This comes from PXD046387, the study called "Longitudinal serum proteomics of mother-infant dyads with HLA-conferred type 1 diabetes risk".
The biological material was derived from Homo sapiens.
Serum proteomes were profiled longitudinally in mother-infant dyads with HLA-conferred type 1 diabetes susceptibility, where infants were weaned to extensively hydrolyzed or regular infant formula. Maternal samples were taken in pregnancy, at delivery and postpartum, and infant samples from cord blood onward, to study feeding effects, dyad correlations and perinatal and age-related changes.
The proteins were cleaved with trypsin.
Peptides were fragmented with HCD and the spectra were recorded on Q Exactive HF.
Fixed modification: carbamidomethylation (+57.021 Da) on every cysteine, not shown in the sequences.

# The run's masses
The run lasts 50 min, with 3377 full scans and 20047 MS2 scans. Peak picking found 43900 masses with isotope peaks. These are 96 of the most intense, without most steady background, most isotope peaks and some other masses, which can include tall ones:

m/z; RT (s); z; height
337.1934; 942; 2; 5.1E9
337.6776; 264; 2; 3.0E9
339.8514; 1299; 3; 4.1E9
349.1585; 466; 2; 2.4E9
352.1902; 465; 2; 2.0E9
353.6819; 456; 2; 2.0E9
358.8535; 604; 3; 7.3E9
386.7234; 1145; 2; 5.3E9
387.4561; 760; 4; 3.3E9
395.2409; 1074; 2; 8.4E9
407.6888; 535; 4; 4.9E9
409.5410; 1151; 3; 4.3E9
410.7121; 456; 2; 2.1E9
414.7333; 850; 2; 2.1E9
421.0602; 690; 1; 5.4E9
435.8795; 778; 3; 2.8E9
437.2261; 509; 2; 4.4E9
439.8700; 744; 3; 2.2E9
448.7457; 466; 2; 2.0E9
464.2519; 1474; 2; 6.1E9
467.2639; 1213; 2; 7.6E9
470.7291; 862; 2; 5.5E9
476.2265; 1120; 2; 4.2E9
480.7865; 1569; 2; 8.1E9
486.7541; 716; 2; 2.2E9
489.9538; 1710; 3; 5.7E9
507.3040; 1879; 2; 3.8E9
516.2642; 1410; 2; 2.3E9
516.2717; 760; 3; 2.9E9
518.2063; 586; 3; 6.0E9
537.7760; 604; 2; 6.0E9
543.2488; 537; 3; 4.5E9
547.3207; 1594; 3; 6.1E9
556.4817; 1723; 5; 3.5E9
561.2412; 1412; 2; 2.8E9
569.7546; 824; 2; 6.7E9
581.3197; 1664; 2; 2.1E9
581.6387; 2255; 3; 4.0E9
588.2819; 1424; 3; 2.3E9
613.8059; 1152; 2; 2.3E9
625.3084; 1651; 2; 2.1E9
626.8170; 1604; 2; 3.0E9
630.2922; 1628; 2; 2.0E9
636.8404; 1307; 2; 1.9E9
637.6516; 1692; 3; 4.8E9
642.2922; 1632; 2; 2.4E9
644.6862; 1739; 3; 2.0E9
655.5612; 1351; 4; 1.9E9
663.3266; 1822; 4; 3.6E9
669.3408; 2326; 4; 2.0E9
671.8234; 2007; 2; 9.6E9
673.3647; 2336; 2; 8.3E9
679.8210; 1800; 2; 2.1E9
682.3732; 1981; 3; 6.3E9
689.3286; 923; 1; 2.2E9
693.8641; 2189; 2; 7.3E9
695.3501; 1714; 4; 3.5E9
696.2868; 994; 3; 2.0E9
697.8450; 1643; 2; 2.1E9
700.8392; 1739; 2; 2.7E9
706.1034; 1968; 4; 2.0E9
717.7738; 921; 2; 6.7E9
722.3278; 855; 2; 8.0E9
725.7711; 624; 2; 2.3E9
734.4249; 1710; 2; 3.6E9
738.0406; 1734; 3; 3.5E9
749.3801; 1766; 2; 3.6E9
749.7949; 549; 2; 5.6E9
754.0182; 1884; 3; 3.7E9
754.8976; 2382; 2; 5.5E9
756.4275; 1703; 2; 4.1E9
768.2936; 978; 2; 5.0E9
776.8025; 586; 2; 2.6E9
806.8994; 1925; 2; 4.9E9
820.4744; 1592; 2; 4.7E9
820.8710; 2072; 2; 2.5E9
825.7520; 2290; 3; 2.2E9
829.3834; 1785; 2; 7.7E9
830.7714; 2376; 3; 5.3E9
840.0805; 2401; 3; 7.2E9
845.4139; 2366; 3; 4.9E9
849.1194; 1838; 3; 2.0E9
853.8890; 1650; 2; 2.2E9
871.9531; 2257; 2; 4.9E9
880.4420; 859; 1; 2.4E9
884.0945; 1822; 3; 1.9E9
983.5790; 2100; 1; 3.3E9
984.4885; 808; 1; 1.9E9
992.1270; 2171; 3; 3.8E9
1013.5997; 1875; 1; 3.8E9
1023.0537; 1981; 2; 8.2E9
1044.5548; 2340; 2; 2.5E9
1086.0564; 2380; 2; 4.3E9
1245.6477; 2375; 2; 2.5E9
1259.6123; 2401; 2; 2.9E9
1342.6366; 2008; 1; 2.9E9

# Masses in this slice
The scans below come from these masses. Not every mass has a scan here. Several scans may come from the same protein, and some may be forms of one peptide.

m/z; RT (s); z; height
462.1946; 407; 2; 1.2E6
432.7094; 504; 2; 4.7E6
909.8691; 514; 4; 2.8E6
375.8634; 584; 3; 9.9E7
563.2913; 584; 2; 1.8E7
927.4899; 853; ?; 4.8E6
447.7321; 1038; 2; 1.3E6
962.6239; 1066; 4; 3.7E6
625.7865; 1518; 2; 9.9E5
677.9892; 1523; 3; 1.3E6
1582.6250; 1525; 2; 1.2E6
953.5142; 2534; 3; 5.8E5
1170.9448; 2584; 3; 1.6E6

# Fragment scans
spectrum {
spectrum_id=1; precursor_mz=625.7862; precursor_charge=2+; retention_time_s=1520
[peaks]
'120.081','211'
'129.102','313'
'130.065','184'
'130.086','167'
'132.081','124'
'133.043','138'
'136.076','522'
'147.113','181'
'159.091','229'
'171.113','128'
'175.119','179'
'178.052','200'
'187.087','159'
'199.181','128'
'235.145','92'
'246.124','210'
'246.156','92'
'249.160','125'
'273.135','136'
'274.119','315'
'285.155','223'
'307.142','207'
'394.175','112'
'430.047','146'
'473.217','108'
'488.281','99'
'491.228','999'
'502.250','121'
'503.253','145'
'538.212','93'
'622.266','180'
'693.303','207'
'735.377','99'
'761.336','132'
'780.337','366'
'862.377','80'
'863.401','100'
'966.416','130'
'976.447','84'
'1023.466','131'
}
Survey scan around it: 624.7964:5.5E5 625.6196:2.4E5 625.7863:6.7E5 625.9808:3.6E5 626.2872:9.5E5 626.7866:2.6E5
Ion assignments: 129.102 (y1-H2O) | 130.086 (y1-NH3) | 133.043 (imm. C(cam)) | 147.113 (y1) | 159.091 (imm. W) | 171.113 (b2) | 246.124 (internal WS-CO) | 274.119 (internal WS) | 285.155 (b3) | 307.142 (y2) | 394.175 (y3) | 473.217 (y4-H2O) | 491.228 (y4) | 622.266 (y5) | 693.303 (y6) | 780.337 (y7) | 966.416 (y8)
Proposed peptide: LGNWSAMPSCK (very strong)
From: Beta-2-glycoprotein 1 (APOH, P02749)

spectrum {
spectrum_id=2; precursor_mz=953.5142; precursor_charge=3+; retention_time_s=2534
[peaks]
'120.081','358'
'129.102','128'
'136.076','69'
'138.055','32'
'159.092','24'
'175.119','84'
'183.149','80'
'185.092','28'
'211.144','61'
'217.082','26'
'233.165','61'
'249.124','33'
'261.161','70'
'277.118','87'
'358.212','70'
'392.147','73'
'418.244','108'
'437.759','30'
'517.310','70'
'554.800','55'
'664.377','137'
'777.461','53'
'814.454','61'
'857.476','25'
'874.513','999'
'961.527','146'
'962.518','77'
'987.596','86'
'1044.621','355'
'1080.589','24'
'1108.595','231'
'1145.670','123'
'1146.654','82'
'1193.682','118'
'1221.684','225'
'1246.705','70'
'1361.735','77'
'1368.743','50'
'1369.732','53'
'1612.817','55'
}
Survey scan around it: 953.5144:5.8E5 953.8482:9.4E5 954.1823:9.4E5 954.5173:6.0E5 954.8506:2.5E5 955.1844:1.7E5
Ion assignments: 120.081 (imm. F) | 175.119 (y1) | 183.149 (internal LP-CO) | 211.144 (internal LP) | 217.082 (internal DT) | 233.165 (internal FL-CO) | 249.124 (internal FE-CO) | 261.161 (internal FL) | 277.118 (internal FE) | 358.212 (internal PFL) | 392.147 (internal FED) | 418.244 (y4) | 437.759 (y8^2+) | 517.310 (y5) | 554.800 (b9^2+) | 664.377 (y6) | 777.461 (y7) | 814.454 (b7) | 874.513 (y8) | 961.527 (b8) | 987.596 (y9) | 1044.621 (y10) | 1108.595 (b9) | 1145.670 (y11) | 1193.682 (a10) | 1221.684 (b10) | 1246.705 (y12) | 1361.735 (y13) | 1368.743 (b11) | 1612.817 (b13)
Proposed peptide: SVNRPFLFFIFEDTTGLPLFVGSVR (very strong)
From: Alpha-2-antiplasmin (SERPINF2, P08697)

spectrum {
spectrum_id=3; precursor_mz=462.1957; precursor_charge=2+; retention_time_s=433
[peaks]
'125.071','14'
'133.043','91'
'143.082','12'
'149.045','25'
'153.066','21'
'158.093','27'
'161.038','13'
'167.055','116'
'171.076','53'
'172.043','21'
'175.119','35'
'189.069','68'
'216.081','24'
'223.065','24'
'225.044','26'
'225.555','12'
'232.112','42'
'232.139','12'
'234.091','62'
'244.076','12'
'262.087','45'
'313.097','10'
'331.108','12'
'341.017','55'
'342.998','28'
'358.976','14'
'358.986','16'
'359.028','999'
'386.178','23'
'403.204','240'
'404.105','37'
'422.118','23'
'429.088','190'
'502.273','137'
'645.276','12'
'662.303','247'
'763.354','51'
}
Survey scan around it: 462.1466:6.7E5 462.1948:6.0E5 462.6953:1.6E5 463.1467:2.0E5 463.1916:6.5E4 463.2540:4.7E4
Ion assignments: 133.043 (a1) | 158.093 (y1-NH3) | 175.119 (y1) | 232.139 (y2) | 234.091 (a2) | 244.076 (b2-H2O) | 262.087 (b2) | 386.178 (y4-NH3) | 403.204 (y4) | 404.105 (b3-H2O) | 422.118 (b3) | 502.273 (y5) | 645.276 (y6-NH3) | 662.303 (y6) | 763.354 (y7)
Proposed peptide: CTCVGNGR (very strong)
From: Fibronectin (FN1, P02751)

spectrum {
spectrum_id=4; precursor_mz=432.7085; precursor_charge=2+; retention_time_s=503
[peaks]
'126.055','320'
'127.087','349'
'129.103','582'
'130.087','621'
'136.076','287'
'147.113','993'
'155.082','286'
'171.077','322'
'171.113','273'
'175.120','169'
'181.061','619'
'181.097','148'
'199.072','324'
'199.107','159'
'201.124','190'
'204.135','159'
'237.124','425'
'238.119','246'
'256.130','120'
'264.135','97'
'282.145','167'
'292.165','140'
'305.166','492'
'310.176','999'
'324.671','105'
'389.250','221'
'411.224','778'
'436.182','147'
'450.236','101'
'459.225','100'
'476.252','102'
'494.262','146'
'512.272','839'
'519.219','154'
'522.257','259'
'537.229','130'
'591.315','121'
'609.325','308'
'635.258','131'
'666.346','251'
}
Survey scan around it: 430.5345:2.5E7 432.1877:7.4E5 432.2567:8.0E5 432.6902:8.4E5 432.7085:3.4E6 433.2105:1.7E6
Ion assignments: 127.087 (internal GP-CO) | 129.103 (y1-H2O) | 130.087 (y1-NH3) | 136.076 (imm. Y) | 147.113 (y1) | 155.082 (internal GP) | 171.077 (a2) | 171.113 (internal PT-CO) | 181.061 (b2-H2O) | 181.097 (internal PT-H2O) | 199.072 (b2) | 199.107 (internal PT) | 238.119 (internal GPT-H2O) | 256.130 (internal GPT) | 292.165 (y2-H2O) | 305.166 (y5^2+) | 310.176 (y2) | 324.671 (y6-H2O^2+) | 411.224 (y3) | 436.182 (b5-H2O) | 494.262 (y4-H2O) | 512.272 (y4) | 537.229 (b6-H2O) | 591.315 (y5-H2O) | 609.325 (y5) | 666.346 (y6)
Proposed peptide: [Glu->pyro-Glu]-ESGPTTYK (moderate)
From: Immunoglobulin heavy constant mu (IGHM, P01871) (or a close relative), if the peptide is right

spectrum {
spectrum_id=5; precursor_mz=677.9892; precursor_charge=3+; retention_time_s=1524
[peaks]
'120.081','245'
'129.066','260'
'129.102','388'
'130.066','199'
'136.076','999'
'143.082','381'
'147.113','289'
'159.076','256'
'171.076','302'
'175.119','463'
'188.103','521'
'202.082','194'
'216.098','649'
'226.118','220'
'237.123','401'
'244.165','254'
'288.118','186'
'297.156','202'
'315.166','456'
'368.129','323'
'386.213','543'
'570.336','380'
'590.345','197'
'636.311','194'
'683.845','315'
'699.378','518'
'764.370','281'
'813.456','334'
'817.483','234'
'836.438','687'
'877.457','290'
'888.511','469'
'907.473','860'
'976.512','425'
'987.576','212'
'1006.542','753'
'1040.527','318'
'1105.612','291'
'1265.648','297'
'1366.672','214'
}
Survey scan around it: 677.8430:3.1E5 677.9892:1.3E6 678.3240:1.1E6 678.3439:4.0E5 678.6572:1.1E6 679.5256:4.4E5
Ion assignments: 136.076 (imm. Y) | 159.076 (internal TG) | 175.119 (y1) | 188.103 (a2) | 216.098 (b2) | 288.118 (internal TGE) | 386.213 (y3) | 570.336 (y5) | 683.845 (y12^2+) | 699.378 (y6) | 836.438 (y7) | 907.473 (y8) | 1006.542 (y9) | 1105.612 (y10) | 1265.648 (y11)
Proposed peptide: NTGETYTCVVAHEALPNR (very strong)
From: Immunoglobulin heavy constant mu (IGHM, P01871)

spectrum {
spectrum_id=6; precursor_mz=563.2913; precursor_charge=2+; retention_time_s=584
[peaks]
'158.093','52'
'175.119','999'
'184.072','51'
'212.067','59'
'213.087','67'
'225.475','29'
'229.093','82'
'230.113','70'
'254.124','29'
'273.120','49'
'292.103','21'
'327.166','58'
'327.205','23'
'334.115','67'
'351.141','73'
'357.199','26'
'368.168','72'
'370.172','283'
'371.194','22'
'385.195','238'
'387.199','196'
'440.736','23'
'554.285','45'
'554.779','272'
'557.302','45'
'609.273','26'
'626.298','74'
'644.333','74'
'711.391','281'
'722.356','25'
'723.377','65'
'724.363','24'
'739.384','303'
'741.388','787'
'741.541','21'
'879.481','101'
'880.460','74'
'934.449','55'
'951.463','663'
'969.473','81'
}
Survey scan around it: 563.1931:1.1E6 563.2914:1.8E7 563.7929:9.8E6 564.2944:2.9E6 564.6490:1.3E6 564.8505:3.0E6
Ion assignments: 158.093 (y1-NH3) | 175.119 (y1) | 212.067 (b2-NH3) | 213.087 (internal PD) | 229.093 (b2) | 273.120 (y2-NH3) | 357.199 (a3) | 368.168 (b3-NH3) | 370.172 (y3-NH3) | 371.194 (y7^2+) | 385.195 (b3) | 387.199 (y3) | 440.736 (y8-NH3^2+) | 554.285 (p-H2O^2+) | 554.779 (p-NH3^2+) | 557.302 (y5) | 609.273 (b6-NH3) | 626.298 (b6) | 644.333 (y6) | 711.391 (a7) | 722.356 (b7-NH3) | 723.377 (y7-H2O) | 724.363 (y7-NH3) | 739.384 (b7) | 741.388 (y7) | 879.481 (y8-H2O) | 880.460 (y8-NH3) | 934.449 (b9-NH3) | 951.463 (b9)
Proposed peptide: NNRPSGIPDR (very strong)
From: Immunoglobulin lambda variable 3-19 (IGLV3-19, P01714)

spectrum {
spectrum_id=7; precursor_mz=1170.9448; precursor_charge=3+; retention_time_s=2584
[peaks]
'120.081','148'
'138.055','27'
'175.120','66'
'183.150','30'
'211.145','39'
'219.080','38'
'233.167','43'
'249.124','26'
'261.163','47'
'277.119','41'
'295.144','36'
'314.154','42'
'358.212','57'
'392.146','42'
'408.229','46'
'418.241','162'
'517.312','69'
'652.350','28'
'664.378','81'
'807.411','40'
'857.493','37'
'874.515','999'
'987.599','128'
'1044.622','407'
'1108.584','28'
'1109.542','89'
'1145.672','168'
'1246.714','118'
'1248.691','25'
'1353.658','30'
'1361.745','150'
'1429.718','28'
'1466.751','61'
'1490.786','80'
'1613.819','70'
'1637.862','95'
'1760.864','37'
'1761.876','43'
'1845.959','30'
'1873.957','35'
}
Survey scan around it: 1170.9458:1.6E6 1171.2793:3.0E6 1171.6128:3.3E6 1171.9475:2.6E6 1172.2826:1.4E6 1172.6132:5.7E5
Relative to scan 2, this peptide measures about 652.29 Da heavier. The peaks in common include that scan's y5, y6, y8, y9, y10, y11, y12 and y13. Moved by the same mass: that scan's b7 to 1466.751 (b13 here), b8 to 1613.819 (b14 here), b10 to 1873.957 (b16 here).
Ion assignments: 120.081 (imm. F) | 175.120 (y1) | 183.150 (internal LP-CO) | 211.145 (internal LP) | 219.080 (b2) | 233.167 (internal FL-CO) | 249.124 (internal FE-CO) | 261.163 (internal FL) | 277.119 (internal FE) | 295.144 (internal FF) | 314.154 (b3-H2O) | 358.212 (internal PFL) | 392.146 (internal FED) | 408.229 (internal FLF) | 418.241 (y4) | 517.312 (y5) | 652.350 (internal PFLFF) | 664.378 (y6) | 807.411 (b14^2+) | 857.493 (y8-NH3) | 874.515 (y8) | 987.599 (y9) | 1044.622 (y10) | 1109.542 (b10) | 1145.672 (y11) | 1246.714 (y12) | 1353.658 (b12) | 1361.745 (y13) | 1466.751 (b13) | 1490.786 (y14) | 1613.819 (b14) | 1637.862 (y15) | 1873.957 (b16)
Proposed peptide: MSLSSFSVNRPFLFFIFEDTTGLPLFVGSVR (very strong)
From: Alpha-2-antiplasmin (SERPINF2, P08697)

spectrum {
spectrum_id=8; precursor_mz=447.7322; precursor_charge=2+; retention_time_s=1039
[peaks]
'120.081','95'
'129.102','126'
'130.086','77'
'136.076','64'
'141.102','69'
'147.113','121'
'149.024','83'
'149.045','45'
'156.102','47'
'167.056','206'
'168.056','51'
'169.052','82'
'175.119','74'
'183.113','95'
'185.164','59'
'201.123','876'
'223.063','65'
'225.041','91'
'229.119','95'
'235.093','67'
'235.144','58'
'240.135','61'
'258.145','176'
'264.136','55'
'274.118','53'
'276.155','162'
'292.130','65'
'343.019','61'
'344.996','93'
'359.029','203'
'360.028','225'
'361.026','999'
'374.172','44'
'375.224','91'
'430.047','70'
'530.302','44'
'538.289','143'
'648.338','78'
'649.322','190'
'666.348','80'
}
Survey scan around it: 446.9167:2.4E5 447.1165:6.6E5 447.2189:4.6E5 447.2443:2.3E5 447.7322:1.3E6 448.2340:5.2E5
Ion assignments: 129.102 (y1-H2O) | 130.086 (y1-NH3) | 136.076 (imm. Y) | 147.113 (y1) | 201.123 (a2) | 229.119 (b2) | 258.145 (y2-H2O) | 276.155 (y2) | 375.224 (y3) | 538.289 (y4) | 648.338 (y5-H2O) | 649.322 (y5-NH3) | 666.348 (y5)
Proposed peptide: DLQYVEK (very strong)
From: Noelin (OLFM1, Q99784)

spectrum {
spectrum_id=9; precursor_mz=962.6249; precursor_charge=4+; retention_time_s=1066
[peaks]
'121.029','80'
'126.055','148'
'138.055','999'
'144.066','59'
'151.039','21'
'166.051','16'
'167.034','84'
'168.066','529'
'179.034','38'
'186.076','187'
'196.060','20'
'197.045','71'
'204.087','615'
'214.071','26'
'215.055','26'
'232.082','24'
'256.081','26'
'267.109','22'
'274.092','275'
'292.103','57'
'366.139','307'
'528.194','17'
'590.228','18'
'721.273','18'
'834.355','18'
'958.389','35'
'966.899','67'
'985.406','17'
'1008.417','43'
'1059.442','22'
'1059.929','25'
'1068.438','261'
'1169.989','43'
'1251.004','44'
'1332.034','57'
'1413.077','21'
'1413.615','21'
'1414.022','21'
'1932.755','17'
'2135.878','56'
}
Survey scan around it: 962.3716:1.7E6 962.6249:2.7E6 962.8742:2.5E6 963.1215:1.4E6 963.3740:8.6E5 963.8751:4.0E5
Ion assignments: 138.055 (ox HexNAc fragment) | 144.066 (ox HexNAc fragment) | 168.066 (ox HexNAc-2H2O) | 186.076 (ox HexNAc-H2O) | 204.087 (ox HexNAc) | 267.109 (b2) | 274.092 (ox NeuAc-H2O) | 292.103 (ox NeuAc) | 366.139 (ox HexHexNAc) | 528.194 (ox Hex2HexNAc) | 590.228 (b5) | 721.273 (b6) | 834.355 (b7) | 966.899 (Y0^2+) | 985.406 (y8) | 1068.438 (Y1^2+) | 1169.989 (Y2^2+) | 1251.004 (Y3^2+) | 1332.034 (Y4^2+) | 1413.077 (Y5^2+) | 2135.878 (Y1)
Proposed peptide: HEEGHMLN[Glycan:HexNAc4Hex5NeuAc1]CTCFGQGR at M+1 (strong)
From: Fibronectin (FN1, P02751)

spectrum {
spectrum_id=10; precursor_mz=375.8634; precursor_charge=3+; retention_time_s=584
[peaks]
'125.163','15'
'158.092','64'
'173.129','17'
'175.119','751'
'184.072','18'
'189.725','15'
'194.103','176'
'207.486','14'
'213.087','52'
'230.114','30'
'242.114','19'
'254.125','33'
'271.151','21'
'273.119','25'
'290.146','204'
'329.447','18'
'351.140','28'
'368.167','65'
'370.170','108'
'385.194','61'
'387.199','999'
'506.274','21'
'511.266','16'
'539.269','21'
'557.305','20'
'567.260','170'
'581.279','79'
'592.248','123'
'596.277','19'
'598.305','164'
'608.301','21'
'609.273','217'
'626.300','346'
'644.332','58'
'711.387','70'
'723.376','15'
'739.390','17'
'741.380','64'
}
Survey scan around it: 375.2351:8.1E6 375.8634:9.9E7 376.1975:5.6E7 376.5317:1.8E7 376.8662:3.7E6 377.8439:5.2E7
The same neutral mass as scan 6, in a different charge state and at about the same time. The peaks in common include that scan's b3, b6, b7, y1, y3, y5, y6 and y7.
Ion assignments: 158.092 (y1-NH3) | 175.119 (y1) | 194.103 (y3^2+) | 213.087 (internal PD) | 242.114 (internal PSG) | 271.151 (internal NR) | 273.119 (y2-NH3) | 290.146 (y2) | 368.167 (b3-NH3) | 370.170 (y3-NH3) | 385.194 (b3) | 387.199 (y3) | 506.274 (y9^2+) | 557.305 (y5) | 598.305 (a6) | 609.273 (b6-NH3) | 626.300 (b6) | 644.332 (y6) | 711.387 (a7) | 723.376 (y7-H2O) | 739.390 (b7) | 741.380 (y7)
Proposed peptide: NNRPSGIPDR (very strong)
From: Immunoglobulin lambda variable 3-19 (IGLV3-19, P01714)

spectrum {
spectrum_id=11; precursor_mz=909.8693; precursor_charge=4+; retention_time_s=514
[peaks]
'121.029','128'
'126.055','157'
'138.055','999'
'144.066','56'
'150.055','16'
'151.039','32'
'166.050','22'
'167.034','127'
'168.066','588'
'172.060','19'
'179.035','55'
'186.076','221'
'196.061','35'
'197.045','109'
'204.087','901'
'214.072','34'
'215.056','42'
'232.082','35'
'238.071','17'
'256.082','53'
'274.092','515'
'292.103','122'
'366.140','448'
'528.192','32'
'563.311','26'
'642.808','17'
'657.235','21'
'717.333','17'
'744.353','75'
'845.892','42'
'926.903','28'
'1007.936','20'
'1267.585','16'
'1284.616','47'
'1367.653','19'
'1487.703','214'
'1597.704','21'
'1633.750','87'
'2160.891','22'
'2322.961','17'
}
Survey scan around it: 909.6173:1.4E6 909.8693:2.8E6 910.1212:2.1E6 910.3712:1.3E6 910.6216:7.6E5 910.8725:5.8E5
Ion assignments: no ion series assigned
Proposed peptide: no peptide assigned

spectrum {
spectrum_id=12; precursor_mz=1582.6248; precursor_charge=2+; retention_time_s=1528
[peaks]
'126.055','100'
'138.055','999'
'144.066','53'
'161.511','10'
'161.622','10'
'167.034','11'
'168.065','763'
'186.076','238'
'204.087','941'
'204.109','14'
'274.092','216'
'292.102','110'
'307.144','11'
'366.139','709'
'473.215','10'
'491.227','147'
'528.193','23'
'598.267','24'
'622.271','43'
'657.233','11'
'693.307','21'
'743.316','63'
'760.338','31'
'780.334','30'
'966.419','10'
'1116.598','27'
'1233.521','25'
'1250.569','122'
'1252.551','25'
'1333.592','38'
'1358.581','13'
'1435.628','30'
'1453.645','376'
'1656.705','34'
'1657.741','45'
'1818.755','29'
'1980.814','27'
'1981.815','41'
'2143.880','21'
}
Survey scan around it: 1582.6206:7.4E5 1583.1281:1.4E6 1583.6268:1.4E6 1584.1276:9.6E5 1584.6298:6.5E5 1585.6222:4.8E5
Ion assignments: 138.055 (ox HexNAc fragment) | 144.066 (ox HexNAc fragment) | 168.065 (ox HexNAc-2H2O) | 186.076 (ox HexNAc-H2O) | 204.087 (ox HexNAc) | 274.092 (ox NeuAc-H2O) | 292.102 (ox NeuAc) | 307.144 (y2) | 366.139 (ox HexHexNAc) | 473.215 (y4-H2O) | 491.227 (y4) | 528.193 (ox Hex2HexNAc) | 622.271 (y5) | 657.233 (ox HexHexNAcNeuAc) | 693.307 (y6) | 743.316 (b7-NH3) | 760.338 (b7) | 780.334 (y7) | 966.419 (y8) | 1250.569 (Y0) | 1453.645 (Y1) | 1656.705 (Y2) | 1818.755 (Y3) | 1980.814 (Y4) | 1981.815 (Y4 isotope)
Proposed peptide: LGN[Glycan:HexNAc4Hex5NeuAc1]WSAMPSCK (strong)
From: Beta-2-glycoprotein 1 (APOH, P02749)

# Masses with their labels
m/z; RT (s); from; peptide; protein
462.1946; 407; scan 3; CTCVGNGR; FN1
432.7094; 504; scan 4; [Glu->pyro-Glu]-ESGPTTYK (uncertain); IGHM (or a close relative), if the peptide is right
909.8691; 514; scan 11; unlabelled; -
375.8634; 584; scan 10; NNRPSGIPDR; IGLV3-19
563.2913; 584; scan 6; NNRPSGIPDR; IGLV3-19
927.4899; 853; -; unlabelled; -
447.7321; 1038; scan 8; DLQYVEK; OLFM1
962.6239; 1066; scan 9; HEEGHMLN[Glycan:HexNAc4Hex5NeuAc1]CTCFGQGR at M+1; FN1
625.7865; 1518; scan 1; LGNWSAMPSCK; APOH
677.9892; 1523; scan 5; NTGETYTCVVAHEALPNR; IGHM
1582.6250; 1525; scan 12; LGN[Glycan:HexNAc4Hex5NeuAc1]WSAMPSCK; APOH
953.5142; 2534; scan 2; SVNRPFLFFIFEDTTGLPLFVGSVR; SERPINF2
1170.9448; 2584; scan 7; MSLSSFSVNRPFLFFIFEDTTGLPLFVGSVR; SERPINF2

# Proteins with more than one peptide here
- Scans 2 and 7: 2 peptides of Alpha-2-antiplasmin (SERPINF2, P08697). These scans cover residues 404-434 of its 491 residues.
- Scans 3 and 9: 2 peptides of Fibronectin (FN1, P02751). These scans cover residues 496-503 and 535-550 of its 2477 residues.